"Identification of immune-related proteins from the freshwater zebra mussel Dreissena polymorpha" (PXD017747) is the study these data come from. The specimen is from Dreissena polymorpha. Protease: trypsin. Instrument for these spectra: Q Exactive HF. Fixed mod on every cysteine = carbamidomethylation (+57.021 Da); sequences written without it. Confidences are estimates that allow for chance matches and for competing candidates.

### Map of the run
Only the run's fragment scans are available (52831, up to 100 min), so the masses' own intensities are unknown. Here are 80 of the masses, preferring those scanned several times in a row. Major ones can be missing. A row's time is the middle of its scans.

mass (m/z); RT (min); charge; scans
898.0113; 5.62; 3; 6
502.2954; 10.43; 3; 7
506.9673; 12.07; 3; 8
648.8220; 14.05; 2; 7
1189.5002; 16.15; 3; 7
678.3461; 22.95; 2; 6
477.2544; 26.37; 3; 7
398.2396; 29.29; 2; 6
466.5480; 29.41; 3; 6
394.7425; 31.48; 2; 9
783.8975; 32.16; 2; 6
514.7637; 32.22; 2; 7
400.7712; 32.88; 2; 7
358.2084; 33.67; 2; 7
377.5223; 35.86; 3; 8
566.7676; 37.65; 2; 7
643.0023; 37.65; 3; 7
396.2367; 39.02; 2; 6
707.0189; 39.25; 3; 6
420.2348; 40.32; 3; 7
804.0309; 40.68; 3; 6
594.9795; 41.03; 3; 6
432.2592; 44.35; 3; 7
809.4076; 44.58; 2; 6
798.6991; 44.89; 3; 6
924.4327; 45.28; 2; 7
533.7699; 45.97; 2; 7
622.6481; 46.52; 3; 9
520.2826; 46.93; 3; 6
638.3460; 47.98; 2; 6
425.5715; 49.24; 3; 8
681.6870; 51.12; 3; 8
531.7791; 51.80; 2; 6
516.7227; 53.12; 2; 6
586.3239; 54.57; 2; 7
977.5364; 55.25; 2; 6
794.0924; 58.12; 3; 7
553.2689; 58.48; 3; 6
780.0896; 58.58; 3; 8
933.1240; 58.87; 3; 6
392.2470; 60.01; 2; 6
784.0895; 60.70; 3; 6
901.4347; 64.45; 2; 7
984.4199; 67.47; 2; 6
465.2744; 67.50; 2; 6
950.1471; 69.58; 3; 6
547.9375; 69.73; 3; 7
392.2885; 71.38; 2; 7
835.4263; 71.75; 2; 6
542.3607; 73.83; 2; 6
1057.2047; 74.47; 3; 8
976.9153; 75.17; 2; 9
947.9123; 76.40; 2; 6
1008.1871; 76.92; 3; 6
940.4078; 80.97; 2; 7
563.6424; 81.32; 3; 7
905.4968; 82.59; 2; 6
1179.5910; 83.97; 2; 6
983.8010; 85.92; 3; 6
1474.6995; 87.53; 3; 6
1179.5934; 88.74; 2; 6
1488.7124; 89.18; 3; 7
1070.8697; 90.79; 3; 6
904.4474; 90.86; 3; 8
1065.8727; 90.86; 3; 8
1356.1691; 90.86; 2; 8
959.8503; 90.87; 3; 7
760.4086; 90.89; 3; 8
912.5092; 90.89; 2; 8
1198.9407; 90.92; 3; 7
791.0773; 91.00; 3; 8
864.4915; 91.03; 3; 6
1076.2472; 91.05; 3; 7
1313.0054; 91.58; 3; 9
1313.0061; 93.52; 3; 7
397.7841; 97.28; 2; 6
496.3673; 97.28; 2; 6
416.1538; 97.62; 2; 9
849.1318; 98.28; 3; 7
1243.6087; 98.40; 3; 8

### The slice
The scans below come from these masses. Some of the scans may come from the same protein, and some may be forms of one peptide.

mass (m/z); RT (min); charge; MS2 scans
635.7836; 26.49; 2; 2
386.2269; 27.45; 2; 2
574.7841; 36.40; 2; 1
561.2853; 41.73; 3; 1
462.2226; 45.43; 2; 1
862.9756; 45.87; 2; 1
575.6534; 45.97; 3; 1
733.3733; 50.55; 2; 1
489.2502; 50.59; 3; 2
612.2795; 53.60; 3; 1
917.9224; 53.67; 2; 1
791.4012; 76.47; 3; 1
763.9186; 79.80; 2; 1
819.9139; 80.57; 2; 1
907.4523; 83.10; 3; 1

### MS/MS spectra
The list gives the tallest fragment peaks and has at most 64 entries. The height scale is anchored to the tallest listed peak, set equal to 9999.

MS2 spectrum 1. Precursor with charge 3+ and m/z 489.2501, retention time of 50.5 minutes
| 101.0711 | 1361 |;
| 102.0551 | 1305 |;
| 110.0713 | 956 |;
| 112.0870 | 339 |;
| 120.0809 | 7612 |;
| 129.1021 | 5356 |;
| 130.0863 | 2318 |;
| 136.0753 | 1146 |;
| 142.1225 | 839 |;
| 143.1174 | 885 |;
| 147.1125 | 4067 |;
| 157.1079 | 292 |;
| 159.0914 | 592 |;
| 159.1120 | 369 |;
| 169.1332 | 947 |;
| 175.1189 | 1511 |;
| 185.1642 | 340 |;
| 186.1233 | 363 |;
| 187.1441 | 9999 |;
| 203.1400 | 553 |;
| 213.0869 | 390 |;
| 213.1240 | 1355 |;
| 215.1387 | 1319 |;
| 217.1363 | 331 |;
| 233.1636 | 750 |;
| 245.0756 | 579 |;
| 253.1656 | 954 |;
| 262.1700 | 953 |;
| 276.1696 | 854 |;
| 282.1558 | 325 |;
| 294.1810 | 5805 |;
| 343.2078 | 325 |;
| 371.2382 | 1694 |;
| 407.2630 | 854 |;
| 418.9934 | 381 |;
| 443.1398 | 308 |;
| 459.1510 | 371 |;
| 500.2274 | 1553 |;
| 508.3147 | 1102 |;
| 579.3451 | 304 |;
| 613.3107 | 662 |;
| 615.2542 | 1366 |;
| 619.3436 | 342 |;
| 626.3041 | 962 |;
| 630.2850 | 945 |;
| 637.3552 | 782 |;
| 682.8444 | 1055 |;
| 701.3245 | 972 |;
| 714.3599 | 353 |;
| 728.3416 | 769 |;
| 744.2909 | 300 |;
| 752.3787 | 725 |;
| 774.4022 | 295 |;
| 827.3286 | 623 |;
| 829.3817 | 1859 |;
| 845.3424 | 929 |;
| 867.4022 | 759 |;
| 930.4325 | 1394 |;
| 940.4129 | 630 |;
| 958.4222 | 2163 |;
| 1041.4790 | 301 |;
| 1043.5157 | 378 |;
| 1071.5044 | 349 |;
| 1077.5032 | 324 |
Peptide call: TIRPMDDETIFK 0.99
Matched peaks:
102.0551,imm E
112.0870,imm R-NH3
120.0809,imm F
129.1021,y1-H2O
130.0863,y1-NH3
147.1125,y1
186.1233,b3++
187.1441,a2
215.1387,b2
245.0756,int DE
276.1696,y2-H2O
294.1810,y2
371.2382,b3
407.2630,y3
459.1510,int PMDD
500.2274,int RPMD
508.3147,y4
619.3436,y5-H2O
626.3041,y10++
637.3552,y5
682.8444,y11++
714.3599,b6
752.3787,y6
829.3817,b7
867.4022,y7
930.4325,a8
940.4129,b8-H2O
958.4222,b8
1041.4790,b9-H2O
1077.5032,y9-H2O

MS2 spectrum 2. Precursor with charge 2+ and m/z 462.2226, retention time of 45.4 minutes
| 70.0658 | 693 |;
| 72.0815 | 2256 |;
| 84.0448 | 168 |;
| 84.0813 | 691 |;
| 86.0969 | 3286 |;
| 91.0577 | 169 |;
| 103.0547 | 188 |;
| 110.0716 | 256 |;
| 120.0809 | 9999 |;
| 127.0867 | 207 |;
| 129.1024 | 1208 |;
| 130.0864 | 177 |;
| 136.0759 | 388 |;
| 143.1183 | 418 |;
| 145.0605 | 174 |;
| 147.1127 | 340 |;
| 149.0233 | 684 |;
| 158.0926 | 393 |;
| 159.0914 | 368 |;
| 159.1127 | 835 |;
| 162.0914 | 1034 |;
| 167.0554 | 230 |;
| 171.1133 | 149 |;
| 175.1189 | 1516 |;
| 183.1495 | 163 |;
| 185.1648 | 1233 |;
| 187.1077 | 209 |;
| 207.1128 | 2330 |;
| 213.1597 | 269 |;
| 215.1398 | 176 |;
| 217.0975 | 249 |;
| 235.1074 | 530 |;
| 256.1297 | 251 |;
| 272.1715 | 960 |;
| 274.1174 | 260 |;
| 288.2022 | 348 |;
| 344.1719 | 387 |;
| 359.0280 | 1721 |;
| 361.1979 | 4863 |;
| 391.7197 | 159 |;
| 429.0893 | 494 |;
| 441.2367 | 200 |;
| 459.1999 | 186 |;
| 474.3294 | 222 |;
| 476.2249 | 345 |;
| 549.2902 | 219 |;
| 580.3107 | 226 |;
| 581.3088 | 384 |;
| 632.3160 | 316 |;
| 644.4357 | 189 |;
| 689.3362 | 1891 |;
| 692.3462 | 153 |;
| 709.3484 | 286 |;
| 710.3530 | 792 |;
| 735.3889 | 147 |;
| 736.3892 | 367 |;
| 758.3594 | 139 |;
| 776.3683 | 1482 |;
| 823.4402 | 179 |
Peptide call: FSGGVDWR 0.99
Matched peaks:
72.0815,imm V
120.0809,imm F
145.0605,int SG
158.0926,y1-NH3
159.0914,imm W
175.1189,y1
207.1128,a2
217.0975,b2-H2O
235.1074,b2
274.1174,b3-H2O
344.1719,y2-NH3
361.1979,y2
459.1999,y3-NH3
476.2249,y3
632.3160,y5
689.3362,y6
758.3594,y7-H2O
776.3683,y7

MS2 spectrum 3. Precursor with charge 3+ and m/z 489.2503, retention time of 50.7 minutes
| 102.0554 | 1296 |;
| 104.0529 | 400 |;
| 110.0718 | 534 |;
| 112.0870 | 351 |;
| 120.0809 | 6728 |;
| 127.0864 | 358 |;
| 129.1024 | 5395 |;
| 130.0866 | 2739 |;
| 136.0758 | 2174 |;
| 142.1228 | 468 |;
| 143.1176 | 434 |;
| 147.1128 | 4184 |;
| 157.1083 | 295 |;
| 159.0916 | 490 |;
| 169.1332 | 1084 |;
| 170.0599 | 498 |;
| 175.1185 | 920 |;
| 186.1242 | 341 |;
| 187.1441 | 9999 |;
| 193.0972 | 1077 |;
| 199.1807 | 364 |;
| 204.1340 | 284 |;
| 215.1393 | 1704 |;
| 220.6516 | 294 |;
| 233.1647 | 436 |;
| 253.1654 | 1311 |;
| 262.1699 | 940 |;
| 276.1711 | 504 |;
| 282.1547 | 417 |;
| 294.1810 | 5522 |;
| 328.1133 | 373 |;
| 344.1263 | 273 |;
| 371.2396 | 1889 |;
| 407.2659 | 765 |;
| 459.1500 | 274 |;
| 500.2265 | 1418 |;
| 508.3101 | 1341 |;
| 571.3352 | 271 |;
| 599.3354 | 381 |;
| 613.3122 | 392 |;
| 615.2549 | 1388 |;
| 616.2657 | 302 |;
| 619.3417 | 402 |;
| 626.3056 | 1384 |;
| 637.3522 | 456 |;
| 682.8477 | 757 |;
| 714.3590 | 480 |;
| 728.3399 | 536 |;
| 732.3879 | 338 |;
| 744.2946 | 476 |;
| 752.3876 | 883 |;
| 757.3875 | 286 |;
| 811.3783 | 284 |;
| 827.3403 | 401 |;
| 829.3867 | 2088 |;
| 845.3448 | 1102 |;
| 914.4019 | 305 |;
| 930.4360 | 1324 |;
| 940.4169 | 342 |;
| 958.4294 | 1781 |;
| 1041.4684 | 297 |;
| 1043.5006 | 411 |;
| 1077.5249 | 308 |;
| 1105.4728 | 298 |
The same precursor as scan 1 and at about the same time. Shared peaks include that scan's y1, y2, y3, y4, y5, y6, y10++ and y11++.
Peptide call: TIRPMDDETIFK 0.99
Matched peaks:
102.0554,imm E
104.0529,imm M
112.0870,imm R-NH3
120.0809,imm F
129.1024,y1-H2O
130.0866,y1-NH3
147.1128,y1
186.1242,b3++
187.1441,a2
204.1340,y3++
215.1393,b2
276.1711,y2-H2O
294.1810,y2
344.1263,int PMD
371.2396,b3
407.2659,y3
500.2265,int RPMD
508.3101,y4
571.3352,a5
599.3354,b5
619.3417,y5-H2O
626.3056,y10++
637.3522,y5
682.8477,y11++
714.3590,b6
752.3876,y6
811.3783,b7-H2O
829.3867,b7
930.4360,a8
940.4169,b8-H2O
958.4294,b8
1041.4684,b9-H2O

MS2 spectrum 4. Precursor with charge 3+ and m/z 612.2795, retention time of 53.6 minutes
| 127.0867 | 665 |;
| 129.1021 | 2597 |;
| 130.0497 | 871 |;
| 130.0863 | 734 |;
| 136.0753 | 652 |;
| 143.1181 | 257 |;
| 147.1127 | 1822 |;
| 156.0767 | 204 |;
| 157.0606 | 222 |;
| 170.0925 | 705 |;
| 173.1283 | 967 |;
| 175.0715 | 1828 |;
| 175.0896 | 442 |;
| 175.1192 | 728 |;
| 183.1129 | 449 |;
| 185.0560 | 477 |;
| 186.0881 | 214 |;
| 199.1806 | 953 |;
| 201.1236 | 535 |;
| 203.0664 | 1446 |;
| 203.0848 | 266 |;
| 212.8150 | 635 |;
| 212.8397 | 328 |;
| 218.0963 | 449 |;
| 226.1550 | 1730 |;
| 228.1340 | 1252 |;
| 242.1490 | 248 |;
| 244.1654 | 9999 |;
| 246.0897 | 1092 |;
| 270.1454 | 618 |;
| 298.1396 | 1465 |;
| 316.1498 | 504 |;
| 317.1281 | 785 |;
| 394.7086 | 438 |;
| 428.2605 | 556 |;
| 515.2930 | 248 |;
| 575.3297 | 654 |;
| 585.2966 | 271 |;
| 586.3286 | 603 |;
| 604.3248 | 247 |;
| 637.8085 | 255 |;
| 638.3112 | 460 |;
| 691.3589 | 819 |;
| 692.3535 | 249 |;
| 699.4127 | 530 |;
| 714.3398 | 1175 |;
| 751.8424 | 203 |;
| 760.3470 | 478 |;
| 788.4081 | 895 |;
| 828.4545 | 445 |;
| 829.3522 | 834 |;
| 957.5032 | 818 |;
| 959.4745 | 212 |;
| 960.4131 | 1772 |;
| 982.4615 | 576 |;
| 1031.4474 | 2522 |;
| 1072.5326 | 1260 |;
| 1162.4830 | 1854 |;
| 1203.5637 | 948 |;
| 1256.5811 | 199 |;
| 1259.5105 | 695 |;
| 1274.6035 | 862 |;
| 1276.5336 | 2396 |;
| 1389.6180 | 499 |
Peptide call: DSLNMAMDEEIARDPK 0.99
Matched peaks:
129.1021,y1-H2O
130.0863,y1-NH3
147.1127,y1
173.1283,int SL-CO
175.0715,a2
175.0896,int MA-CO
183.1129,int SL-H2O
185.0560,b2-H2O
201.1236,int SL
203.0664,b2
203.0848,int MA
218.0963,int NM-CO
226.1550,y2-H2O
228.1340,int LN
244.1654,y2
246.0897,int NM
298.1396,b3-H2O
316.1498,b3
317.1281,int NMA
515.2930,y4
586.3286,y5
637.8085,y11++
699.4127,y6
751.8424,y13-NH3++
760.3470,y13++
828.4545,y7
957.5032,y8
1072.5326,y9
1203.5637,y10
1256.5811,y11-H2O
1274.6035,y11

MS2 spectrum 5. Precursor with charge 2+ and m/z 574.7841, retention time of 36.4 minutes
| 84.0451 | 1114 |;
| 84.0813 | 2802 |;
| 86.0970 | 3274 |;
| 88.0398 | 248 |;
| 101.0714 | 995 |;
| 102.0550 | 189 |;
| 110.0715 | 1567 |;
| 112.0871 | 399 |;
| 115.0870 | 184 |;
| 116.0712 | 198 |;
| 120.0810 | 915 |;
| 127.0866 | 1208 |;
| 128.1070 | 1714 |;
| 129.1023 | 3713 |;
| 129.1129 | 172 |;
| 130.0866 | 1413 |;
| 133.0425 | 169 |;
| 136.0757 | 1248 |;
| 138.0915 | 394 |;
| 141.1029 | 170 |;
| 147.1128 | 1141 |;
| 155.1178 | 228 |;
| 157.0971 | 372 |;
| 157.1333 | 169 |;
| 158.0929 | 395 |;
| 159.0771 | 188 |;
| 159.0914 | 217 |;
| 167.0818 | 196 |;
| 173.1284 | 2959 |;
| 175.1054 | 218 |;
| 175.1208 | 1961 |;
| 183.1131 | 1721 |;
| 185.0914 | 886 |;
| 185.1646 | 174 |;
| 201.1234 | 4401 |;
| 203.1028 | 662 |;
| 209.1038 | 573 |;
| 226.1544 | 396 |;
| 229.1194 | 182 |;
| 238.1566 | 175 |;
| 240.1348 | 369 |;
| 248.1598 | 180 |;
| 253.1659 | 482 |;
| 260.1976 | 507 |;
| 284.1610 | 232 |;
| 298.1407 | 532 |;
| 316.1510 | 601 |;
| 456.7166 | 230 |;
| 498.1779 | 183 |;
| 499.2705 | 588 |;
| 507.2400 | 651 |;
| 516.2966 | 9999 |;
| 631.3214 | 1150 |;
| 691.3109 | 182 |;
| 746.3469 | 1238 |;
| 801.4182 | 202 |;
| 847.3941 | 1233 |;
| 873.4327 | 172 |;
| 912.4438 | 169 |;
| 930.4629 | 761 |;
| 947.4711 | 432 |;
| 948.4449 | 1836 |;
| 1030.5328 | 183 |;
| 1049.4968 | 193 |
Peptide call: VTTTDDPMIR 0.99
Matched peaks:
86.0970,imm L/I
88.0398,imm D
112.0871,imm R-NH3
129.1129,imm R
158.0929,y1-NH3
173.1284,a2
175.1208,y1
183.1131,b2-H2O
185.0914,int TT-H2O
201.1234,b2
203.1028,int TT
284.1610,b3-H2O
499.2705,y4-NH3
516.2966,y4
631.3214,y5
746.3469,y6
847.3941,y7
948.4449,y8
1049.4968,y9

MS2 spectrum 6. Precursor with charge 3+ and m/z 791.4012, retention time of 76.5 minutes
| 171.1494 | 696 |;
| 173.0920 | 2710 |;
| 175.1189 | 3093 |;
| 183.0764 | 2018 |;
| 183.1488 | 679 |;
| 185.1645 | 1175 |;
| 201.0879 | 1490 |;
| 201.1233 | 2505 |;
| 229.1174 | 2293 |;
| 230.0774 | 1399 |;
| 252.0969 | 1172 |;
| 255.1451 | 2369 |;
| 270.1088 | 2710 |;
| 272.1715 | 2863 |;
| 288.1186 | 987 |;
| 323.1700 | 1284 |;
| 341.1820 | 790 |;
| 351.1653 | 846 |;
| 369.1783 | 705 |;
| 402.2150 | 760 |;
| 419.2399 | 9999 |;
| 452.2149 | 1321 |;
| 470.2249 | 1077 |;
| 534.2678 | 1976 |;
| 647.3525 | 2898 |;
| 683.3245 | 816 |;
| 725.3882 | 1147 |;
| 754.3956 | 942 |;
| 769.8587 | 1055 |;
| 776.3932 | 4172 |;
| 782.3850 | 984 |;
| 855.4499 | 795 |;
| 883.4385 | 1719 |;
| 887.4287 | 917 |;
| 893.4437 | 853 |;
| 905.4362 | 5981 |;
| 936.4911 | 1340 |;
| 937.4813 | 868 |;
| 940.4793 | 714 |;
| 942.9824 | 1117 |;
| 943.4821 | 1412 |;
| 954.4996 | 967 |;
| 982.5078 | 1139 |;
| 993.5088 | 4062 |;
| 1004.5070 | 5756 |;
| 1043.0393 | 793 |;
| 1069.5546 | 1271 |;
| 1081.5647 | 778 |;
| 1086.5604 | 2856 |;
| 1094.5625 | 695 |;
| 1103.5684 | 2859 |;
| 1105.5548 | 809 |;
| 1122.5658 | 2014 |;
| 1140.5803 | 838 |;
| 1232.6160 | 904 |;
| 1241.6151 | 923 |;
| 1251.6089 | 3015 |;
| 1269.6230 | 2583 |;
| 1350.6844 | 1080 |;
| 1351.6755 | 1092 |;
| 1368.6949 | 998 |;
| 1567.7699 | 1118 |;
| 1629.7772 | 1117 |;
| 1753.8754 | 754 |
Peptide call: EASVTVRPNWEVVEELDFPR 0.99
Matched peaks:
173.0920,a2
175.1189,y1
183.0764,b2-H2O
201.0879,b2
201.1233,int VT
229.1174,int EV
255.1451,y2-NH3
270.1088,b3-H2O
272.1715,y2
288.1186,b3
369.1783,b4-H2O
402.2150,y3-NH3
419.2399,y3
470.2249,b5-H2O
534.2678,y4
647.3525,y5
725.3882,b7-H2O
776.3932,y6
887.4287,y7-H2O
893.4437,y14++
905.4362,y7
936.4911,b9-H2O
937.4813,b9-NH3
942.9824,y15++
943.4821,y15++ iso1
954.4996,b9
993.5088,y16++
1004.5070,y8
1043.0393,y17++
1086.5604,y18++
1103.5684,y9
1122.5658,b10-H2O
1140.5803,b10
1232.6160,y10
1251.6089,b11-H2O
1269.6230,b11
1350.6844,b12-H2O
1351.6755,b12-NH3
1368.6949,b12
1629.7772,y13

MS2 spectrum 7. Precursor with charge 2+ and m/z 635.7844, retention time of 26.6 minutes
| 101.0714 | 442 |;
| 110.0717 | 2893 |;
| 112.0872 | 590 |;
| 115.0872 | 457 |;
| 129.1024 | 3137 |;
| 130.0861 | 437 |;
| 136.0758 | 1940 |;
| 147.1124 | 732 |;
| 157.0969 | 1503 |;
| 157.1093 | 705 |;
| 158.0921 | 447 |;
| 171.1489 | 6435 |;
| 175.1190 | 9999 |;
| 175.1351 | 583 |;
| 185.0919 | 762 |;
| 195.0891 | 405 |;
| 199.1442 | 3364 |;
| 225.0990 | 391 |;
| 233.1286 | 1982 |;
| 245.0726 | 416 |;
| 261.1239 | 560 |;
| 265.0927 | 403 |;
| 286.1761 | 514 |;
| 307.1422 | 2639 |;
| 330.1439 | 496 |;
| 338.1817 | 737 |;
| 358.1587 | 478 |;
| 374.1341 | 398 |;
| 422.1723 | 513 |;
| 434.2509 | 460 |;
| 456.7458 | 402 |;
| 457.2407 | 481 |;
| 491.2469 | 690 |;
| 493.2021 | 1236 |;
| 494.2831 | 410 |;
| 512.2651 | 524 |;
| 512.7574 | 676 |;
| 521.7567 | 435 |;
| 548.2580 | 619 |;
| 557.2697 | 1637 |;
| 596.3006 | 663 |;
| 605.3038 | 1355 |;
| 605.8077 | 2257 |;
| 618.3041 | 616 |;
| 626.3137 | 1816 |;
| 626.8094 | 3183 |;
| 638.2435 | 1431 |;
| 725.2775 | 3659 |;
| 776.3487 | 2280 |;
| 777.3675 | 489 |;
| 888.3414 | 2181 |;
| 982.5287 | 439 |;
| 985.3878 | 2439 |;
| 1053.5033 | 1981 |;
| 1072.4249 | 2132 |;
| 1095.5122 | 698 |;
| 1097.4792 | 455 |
Peptide call: VVSPYSSEDCK 0.99
Matched peaks:
129.1024,y1-H2O
130.0861,y1-NH3
136.0758,imm Y
147.1124,y1
171.1489,a2
199.1442,b2
286.1761,b3
307.1422,y2
422.1723,y3
493.2021,y8++
638.2435,y5
725.2775,y6
888.3414,y7
985.3878,y8
1072.4249,y9

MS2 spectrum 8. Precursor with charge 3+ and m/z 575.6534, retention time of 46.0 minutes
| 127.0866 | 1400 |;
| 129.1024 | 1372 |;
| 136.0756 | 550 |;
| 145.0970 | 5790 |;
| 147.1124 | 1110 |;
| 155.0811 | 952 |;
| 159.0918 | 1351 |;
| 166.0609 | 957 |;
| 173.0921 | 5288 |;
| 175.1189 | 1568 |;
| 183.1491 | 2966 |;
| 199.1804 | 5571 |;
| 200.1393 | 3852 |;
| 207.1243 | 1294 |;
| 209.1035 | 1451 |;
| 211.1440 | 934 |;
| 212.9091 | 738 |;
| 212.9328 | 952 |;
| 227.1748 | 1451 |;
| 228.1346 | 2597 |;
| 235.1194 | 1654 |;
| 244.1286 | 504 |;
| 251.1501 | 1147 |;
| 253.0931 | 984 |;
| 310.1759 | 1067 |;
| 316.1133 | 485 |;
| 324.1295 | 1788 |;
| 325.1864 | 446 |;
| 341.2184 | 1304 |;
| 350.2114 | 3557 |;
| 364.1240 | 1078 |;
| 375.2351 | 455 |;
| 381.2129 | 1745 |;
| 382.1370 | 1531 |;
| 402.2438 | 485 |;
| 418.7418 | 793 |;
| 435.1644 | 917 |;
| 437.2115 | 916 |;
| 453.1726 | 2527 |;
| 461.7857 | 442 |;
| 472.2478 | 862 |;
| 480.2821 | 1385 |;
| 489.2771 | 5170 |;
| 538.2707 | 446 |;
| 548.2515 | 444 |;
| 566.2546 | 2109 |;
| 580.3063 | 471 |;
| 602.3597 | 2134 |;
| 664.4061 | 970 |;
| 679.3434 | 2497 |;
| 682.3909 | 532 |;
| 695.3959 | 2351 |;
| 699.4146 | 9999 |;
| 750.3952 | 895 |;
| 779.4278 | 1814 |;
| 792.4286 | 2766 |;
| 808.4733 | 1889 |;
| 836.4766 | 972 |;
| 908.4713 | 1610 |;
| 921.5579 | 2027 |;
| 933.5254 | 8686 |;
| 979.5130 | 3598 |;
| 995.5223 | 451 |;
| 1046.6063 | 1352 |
Peptide call: LLEDHALPHPINVTR 0.99
Matched peaks:
175.1189,y1
199.1804,a2
227.1748,b2
324.1295,int DHA
325.1864,int PIN
350.2114,y6++
364.1240,int EDH-H2O
375.2351,y3
382.1370,int EDH
418.7418,y7++
437.2115,int DHAL
453.1726,int EDHA
472.2478,y4-NH3
489.2771,y4
602.3597,y5
679.3434,b6
682.3909,y6-NH3
699.4146,y6
792.4286,b7
836.4766,y7
933.5254,y8
1046.6063,y9
Probable co-eluting peptide: TAAEDALVAYK (2+, m/z 576.30): y1 147.1124, b2 173.0921, b3 244.1286, y2 310.1759, y3 381.2129, y4 480.2821, y6 664.4061, y7 779.4278, y8 908.4713, y9 979.5130

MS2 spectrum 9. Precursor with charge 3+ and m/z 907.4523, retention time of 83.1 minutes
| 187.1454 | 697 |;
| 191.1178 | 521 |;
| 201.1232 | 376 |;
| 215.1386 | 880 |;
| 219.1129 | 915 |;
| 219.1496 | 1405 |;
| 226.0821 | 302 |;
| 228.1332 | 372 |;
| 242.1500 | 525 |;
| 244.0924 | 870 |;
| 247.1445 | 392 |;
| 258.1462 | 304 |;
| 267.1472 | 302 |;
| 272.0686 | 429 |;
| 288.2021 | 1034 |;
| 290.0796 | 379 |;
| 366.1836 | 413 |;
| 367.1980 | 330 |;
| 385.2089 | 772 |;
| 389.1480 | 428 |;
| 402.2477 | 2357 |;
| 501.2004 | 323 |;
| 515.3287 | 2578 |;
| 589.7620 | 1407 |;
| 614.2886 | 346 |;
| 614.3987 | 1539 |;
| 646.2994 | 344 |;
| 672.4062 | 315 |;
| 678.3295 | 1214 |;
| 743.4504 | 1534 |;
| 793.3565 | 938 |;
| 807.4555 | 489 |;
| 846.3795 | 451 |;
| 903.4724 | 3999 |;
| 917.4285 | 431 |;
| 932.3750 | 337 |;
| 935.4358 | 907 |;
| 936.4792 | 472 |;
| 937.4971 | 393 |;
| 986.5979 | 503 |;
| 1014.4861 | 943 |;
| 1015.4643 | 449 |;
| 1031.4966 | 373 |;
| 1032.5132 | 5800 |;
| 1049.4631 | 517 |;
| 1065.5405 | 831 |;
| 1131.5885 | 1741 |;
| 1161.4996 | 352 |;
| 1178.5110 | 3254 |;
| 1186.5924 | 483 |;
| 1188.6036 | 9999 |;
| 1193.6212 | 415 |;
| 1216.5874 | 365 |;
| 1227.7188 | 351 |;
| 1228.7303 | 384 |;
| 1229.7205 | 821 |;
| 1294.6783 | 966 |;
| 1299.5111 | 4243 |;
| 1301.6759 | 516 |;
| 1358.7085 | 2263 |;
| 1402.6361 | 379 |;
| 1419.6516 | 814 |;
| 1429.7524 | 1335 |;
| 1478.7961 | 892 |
Peptide call: FVGTCLDAANELAGIGVECEVINLR 0.99
Matched peaks:
219.1496,a2
226.0821,int NE-H2O
228.1332,int IN
242.1500,int LAG
244.0924,int NE
247.1445,b2
258.1462,int VGT
272.0686,int EC-H2O
288.2021,y2
290.0796,int EC
389.1480,int CLD
402.2477,y3
515.3287,y4
614.3987,y5
678.3295,b6
743.4504,y6
793.3565,b7
846.3795,b8-H2O
903.4724,y7
917.4285,b9-H2O
935.4358,b9
1014.4861,y8-H2O
1032.5132,y8
1049.4631,b10
1131.5885,y9
1161.4996,b11-NH3
1178.5110,b11
1188.6036,y10
1301.6759,y11
1358.7085,y12
1402.6361,b14-NH3
1419.6516,b14
1429.7524,y13

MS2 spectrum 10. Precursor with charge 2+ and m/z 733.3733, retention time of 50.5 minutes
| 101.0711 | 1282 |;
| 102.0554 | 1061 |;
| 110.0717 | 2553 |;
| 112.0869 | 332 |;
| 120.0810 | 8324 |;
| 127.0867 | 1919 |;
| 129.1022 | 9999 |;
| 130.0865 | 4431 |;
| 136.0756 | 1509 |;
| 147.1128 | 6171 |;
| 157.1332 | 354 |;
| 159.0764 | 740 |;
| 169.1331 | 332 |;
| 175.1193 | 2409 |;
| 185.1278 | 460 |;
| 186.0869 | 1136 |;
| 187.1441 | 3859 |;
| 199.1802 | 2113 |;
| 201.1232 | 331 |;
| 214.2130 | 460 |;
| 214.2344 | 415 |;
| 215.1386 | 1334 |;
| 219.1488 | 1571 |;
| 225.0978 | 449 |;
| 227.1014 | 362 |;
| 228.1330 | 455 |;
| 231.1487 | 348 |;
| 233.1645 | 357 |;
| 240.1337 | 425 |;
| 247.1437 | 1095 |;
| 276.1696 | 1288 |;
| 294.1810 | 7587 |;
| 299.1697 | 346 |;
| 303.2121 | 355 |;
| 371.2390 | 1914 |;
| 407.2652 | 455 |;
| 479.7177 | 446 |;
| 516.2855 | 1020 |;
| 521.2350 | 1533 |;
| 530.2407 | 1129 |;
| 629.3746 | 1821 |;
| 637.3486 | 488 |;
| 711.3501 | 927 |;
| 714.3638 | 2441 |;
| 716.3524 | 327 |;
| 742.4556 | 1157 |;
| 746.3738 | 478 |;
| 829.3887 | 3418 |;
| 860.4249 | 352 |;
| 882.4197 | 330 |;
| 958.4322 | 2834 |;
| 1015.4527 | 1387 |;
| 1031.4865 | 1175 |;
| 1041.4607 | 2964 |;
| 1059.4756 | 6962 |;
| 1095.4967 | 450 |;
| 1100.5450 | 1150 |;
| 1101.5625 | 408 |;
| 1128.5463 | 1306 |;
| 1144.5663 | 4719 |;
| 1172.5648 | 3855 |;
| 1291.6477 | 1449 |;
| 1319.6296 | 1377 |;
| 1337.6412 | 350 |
Same neutral mass as scan 3, in a different charge state and at about the same time. The peaks in common include scan 3's b3, b6, b7, b8, y1, y2, y3 and y5.
Peptide call: TIRPMDDETIFK 0.99
Matched peaks:
102.0554,imm E
112.0869,imm R-NH3
120.0810,imm F
129.1022,y1-H2O
130.0865,y1-NH3
147.1128,y1
187.1441,a2
215.1386,b2
276.1696,y2-H2O
294.1810,y2
371.2390,b3
407.2652,y3
479.7177,b8++
521.2350,b9-H2O++
530.2407,b9++
637.3486,y5
714.3638,b6
829.3887,b7
958.4322,b8
1031.4865,a9
1041.4607,b9-H2O
1059.4756,b9
1095.4967,y9
1144.5663,a10
1172.5648,b10
1319.6296,b11

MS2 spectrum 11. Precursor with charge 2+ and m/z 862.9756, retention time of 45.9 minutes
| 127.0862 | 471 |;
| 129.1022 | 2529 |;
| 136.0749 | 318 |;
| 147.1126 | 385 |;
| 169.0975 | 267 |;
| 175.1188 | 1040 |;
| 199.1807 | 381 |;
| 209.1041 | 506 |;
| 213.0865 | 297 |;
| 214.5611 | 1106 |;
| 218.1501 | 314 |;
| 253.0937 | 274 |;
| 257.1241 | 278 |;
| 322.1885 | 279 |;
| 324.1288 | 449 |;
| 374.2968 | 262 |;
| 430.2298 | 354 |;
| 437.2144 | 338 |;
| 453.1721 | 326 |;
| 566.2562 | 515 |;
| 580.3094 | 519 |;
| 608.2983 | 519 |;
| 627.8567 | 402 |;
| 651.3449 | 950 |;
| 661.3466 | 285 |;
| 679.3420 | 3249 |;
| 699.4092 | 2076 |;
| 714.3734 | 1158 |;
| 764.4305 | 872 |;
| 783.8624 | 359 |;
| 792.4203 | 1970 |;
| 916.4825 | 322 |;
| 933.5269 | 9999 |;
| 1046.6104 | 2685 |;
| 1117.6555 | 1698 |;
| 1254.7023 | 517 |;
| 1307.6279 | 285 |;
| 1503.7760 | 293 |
Same neutral mass as scan 8, at another charge and at about the same time. Shared peaks include that scan's b6, b7, y1, y6, y8 and y9.
Peptide call: LLEDHALPHPINVTR 0.90
Matched peaks:
175.1188,y1
199.1807,a2
209.1041,int HA
253.0937,int DH
322.1885,int HAL
324.1288,int DHA
437.2144,int DHAL
453.1721,int EDHA
580.3094,a5
608.2983,b5
627.8567,y11++
651.3449,a6
679.3420,b6
699.4092,y6
764.4305,a7
792.4203,b7
933.5269,y8
1046.6104,y9
1117.6555,y10
1254.7023,y11

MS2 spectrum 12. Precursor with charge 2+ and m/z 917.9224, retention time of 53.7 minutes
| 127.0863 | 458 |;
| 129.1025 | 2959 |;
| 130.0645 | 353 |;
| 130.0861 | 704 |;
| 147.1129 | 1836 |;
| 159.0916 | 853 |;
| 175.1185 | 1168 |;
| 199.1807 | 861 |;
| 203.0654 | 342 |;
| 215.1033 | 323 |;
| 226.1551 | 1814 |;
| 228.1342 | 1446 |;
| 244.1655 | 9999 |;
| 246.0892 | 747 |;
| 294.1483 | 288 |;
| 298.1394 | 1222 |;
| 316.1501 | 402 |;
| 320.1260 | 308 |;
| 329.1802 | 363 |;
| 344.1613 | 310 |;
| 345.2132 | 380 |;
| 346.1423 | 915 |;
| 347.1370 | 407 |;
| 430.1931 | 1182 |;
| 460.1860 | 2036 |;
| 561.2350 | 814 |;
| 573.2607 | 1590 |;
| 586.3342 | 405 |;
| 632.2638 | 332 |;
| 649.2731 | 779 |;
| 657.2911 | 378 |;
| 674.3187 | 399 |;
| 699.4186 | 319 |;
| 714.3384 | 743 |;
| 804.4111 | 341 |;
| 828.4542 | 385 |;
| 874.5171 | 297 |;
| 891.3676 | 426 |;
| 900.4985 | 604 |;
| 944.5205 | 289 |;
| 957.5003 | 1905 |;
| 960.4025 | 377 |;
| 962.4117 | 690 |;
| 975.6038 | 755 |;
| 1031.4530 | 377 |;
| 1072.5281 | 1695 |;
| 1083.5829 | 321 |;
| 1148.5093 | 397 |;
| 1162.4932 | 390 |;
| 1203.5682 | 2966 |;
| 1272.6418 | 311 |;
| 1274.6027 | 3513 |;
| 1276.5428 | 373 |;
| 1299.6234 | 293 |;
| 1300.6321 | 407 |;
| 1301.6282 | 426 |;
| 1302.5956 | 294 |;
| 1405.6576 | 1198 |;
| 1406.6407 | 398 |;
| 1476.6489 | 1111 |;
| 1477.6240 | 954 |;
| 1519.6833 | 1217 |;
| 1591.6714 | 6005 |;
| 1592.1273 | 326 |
The same neutral mass as scan 4, in a different charge state and at about the same time. Shared peaks include scan 4's y2, y5, y6, y7, y8, y9, y10 and y11.
Peptide call: DSLNMAMDEEIARDPK 0.99
Matched peaks:
129.1025,y1-H2O
130.0861,y1-NH3
147.1129,y1
203.0654,b2
226.1551,y2-H2O
228.1342,int LN
244.1655,y2
246.0892,int NM
298.1394,b3-H2O
316.1501,b3
430.1931,b4
561.2350,b5
586.3342,y5
632.2638,b6
699.4186,y6
828.4542,y7
957.5003,y8
1072.5281,y9
1203.5682,y10
1274.6027,y11
1405.6576,y12
1476.6489,b13
1519.6833,y13
1591.6714,b14

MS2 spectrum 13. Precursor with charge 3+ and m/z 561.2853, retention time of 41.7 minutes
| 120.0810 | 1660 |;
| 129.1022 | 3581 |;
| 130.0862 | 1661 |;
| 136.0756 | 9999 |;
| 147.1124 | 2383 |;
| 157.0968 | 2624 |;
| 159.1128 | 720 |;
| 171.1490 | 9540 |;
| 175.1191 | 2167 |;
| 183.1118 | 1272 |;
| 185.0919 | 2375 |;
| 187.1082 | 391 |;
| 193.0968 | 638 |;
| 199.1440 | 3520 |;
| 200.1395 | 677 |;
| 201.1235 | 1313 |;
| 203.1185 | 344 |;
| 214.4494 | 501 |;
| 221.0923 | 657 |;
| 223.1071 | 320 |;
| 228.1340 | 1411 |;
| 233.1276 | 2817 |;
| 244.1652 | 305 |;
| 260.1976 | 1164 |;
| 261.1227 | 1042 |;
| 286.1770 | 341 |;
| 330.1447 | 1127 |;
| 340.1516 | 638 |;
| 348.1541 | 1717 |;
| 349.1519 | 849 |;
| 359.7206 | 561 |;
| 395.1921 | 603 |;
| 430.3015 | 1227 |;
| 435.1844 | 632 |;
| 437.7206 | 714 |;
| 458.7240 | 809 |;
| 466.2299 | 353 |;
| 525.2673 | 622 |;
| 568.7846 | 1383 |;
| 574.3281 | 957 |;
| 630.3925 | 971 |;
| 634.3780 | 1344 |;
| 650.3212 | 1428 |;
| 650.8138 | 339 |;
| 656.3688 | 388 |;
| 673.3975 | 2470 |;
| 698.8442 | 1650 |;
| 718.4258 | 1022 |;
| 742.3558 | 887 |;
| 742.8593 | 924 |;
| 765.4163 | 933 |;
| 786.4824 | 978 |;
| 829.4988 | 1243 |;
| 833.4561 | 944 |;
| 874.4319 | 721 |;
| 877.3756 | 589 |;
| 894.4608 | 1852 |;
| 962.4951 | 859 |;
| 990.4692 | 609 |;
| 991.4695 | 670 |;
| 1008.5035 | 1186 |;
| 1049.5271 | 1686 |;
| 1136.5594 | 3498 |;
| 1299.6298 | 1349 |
Compared with scan 7, the neutral mass is about 411.28 Da heavier. Shared peaks include that scan's b2, b3 and y1. Shifted by that mass: that scan's y2 to 718.4258 (y6 here), y3 to 833.4561 (y7 here), y5 to 1049.5271 (y9 here), y6 to 1136.5594 (y10 here), y7 to 1299.6298 (y11 here).
Peptide call: VVSPYSSEDCKGLLK 0.99
Matched peaks:
129.1022,y1-H2O
130.0862,y1-NH3
136.0756,imm Y
147.1124,y1
157.0968,int SP-CO
159.1128,int VS-CO
171.1490,a2
185.0919,int SP
187.1082,int VS
199.1440,b2
233.1276,int PY-CO
260.1976,y2
261.1227,int PY
286.1770,b3
330.1447,int SPY-H2O
348.1541,int SPY
359.7206,y6++
430.3015,y4
435.1844,int SPYS
466.2299,y12+++
525.2673,y9++
568.7846,y10++
650.3212,y11++
698.8442,y12++
718.4258,y6
742.3558,y13++
742.8593,y13++ iso1
833.4561,y7
962.4951,y8
1049.5271,y9
1136.5594,y10
1299.6298,y11

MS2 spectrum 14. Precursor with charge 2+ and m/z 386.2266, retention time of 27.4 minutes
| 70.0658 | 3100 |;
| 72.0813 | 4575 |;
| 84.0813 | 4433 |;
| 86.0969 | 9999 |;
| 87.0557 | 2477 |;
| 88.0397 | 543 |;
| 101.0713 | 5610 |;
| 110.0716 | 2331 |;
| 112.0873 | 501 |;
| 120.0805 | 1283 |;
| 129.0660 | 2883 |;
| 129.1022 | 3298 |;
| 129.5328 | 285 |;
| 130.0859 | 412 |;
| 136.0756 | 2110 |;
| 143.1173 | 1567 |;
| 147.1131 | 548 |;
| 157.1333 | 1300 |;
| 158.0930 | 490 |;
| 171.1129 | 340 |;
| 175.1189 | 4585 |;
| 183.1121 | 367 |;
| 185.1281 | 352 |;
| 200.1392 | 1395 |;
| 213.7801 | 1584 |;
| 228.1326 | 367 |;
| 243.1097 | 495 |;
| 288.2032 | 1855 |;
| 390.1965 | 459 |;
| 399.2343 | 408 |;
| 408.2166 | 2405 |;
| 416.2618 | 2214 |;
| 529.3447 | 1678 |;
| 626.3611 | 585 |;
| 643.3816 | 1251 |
Peptide call: GANLQIR 0.90
Matched peaks:
86.0969,imm L/I
87.0557,imm N
101.0713,a2
112.0873,imm R-NH3
129.0660,b2
158.0930,y1-NH3
175.1189,y1
200.1392,int NL-CO
228.1326,int NL
243.1097,b3
288.2032,y2
399.2343,y3-NH3
416.2618,y3
529.3447,y4
626.3611,y5-NH3

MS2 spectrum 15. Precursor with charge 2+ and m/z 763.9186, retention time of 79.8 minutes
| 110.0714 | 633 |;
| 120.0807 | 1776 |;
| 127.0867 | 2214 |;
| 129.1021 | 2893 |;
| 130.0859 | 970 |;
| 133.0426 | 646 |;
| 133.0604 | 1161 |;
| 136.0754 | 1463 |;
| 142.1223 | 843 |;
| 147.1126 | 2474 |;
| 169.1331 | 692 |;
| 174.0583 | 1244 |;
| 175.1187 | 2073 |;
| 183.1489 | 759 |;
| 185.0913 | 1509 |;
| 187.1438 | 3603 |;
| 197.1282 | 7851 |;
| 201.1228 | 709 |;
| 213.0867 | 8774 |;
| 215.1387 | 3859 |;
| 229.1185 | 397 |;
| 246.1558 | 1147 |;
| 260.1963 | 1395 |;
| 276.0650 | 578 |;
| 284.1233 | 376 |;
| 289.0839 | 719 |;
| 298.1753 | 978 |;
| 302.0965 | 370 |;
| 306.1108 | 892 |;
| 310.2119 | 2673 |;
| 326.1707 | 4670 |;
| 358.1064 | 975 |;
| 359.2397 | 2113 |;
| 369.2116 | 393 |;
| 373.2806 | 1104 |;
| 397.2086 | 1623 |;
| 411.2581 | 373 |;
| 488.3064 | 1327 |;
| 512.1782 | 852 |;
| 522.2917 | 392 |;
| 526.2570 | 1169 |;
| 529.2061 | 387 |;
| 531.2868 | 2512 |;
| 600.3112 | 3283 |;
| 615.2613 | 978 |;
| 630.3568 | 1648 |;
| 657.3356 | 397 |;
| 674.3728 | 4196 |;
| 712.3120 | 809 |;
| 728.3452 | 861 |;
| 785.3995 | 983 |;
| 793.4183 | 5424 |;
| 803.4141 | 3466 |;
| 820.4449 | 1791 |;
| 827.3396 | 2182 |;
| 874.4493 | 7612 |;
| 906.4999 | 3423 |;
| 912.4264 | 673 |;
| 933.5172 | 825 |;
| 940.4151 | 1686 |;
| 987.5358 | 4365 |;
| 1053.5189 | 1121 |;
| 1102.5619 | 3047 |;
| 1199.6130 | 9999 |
Peptide call: LTLPDIAEGEDLLK 0.99
Matched peaks:
129.1021,y1-H2O
130.0859,y1-NH3
147.1126,y1
185.0913,int PD-CO
187.1438,a2
197.1282,b2-H2O
201.1228,int DI-CO
213.0867,int PD
215.1387,b2
229.1185,int DI
260.1963,y2
302.0965,int GED
310.2119,b3-H2O
326.1707,int LPD
373.2806,y3
397.2086,int PDIA
488.3064,y4
522.2917,b5-H2O
600.3112,y11++
674.3728,y6
785.3995,y7-H2O
803.4141,y7
874.4493,y8
987.5358,y9
1102.5619,y10
1199.6130,y11

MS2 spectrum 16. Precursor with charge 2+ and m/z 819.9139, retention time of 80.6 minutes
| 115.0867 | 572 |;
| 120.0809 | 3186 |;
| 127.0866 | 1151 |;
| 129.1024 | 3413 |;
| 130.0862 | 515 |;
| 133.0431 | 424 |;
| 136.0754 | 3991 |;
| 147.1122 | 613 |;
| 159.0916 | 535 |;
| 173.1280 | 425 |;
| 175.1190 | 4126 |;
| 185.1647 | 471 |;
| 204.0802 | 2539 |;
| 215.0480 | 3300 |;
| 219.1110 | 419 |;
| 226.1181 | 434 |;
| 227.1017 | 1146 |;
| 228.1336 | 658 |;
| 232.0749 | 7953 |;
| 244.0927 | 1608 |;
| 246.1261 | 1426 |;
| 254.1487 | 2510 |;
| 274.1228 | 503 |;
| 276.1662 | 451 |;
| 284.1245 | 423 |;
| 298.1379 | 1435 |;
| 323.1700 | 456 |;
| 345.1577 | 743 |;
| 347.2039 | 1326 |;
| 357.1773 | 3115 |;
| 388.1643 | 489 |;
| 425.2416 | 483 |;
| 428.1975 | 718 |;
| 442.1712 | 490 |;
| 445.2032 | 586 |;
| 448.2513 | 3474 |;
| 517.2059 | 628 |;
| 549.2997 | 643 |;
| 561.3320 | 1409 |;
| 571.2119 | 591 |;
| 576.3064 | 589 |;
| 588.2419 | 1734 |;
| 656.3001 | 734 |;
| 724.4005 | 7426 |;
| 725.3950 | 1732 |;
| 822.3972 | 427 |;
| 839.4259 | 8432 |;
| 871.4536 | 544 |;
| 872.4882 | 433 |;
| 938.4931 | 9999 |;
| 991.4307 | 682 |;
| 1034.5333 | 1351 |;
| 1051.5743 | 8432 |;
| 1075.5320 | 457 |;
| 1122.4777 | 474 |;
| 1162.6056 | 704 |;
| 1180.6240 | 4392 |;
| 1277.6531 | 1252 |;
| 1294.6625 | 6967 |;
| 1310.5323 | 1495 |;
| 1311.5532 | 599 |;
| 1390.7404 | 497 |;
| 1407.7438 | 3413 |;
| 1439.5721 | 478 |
Peptide call: ACLNELVDYITATR 0.99
Matched peaks:
133.0431,imm C(cam)
136.0754,imm Y
175.1190,y1
204.0802,a2
228.1336,int LN
232.0749,b2
244.0927,int NE
246.1261,int CL-CO
274.1228,int CL
276.1662,y2
345.1577,b3
347.2039,y3
357.1773,int LNE
388.1643,int CLN
442.1712,b4-NH3
448.2513,y4
517.2059,int CLNE
561.3320,y5
571.2119,b5-NH3
588.2419,b5
724.4005,y6
822.3972,y7-NH3
839.4259,y7
938.4931,y8
1051.5743,y9
1162.6056,y10-H2O
1180.6240,y10
1294.6625,y11
1407.7438,y12

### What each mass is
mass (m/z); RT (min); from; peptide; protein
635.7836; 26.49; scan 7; VVSPYSSEDCK; Pyruvate dehydrogenase E1 component subunit beta (A0A9D4MHE8)
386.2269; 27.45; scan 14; GANLQIR; Actin-modulator (A0A9D4MQI3)
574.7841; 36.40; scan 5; VTTTDDPMIR; Eukaryotic translation initiation factor 3 subunit D (A0A9D4CZB3)
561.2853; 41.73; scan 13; VVSPYSSEDCKGLLK; Pyruvate dehydrogenase E1 component subunit beta (A0A9D4MHE8)
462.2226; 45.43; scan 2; FSGGVDWR; Eukaryotic translation initiation factor 3 subunit D (A0A9D4CZB3)
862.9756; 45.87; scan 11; LLEDHALPHPINVTR; Pyruvate dehydrogenase E1 component subunit beta (A0A9D4MHE8)
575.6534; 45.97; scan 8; LLEDHALPHPINVTR; Pyruvate dehydrogenase E1 component subunit beta (A0A9D4MHE8)
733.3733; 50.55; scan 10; TIRPMDDETIFK; Pyruvate dehydrogenase E1 component subunit beta (A0A9D4MHE8)
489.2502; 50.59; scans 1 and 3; TIRPMDDETIFK; Pyruvate dehydrogenase E1 component subunit beta (A0A9D4MHE8)
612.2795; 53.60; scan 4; DSLNMAMDEEIARDPK; Pyruvate dehydrogenase E1 component subunit beta (A0A9D4MHE8)
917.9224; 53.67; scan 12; DSLNMAMDEEIARDPK; Pyruvate dehydrogenase E1 component subunit beta (A0A9D4MHE8)
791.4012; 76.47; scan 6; EASVTVRPNWEVVEELDFPR; Eukaryotic translation initiation factor 3 subunit D (A0A9D4CZB3)
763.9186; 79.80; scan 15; LTLPDIAEGEDLLK; Eukaryotic translation initiation factor 3 subunit D (A0A9D4CZB3)
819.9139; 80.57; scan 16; ACLNELVDYITATR; Serine/threonine protein phosphatase 2A regulatory subunit (A0A9D4IH93)
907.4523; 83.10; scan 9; FVGTCLDAANELAGIGVECEVINLR; Pyruvate dehydrogenase E1 component subunit beta (A0A9D4MHE8)

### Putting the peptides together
- Scans 1, 3, 4, 7, 8, 9, 10, 11, 12 and 13: 6 peptides of Pyruvate dehydrogenase E1 component subunit beta (DPMN_000470, A0A9D4MHE8). These scans cover residues 37-52, 174-188, 245-281 and 337-351 of its 360 residues.
- Scans 2, 5, 6 and 15: 4 peptides of Eukaryotic translation initiation factor 3 subunit D (DPMN_041389, A0A9D4CZB3). These scans cover residues 164-183, 187-200, 232-241 and 407-414 of its 554 residues.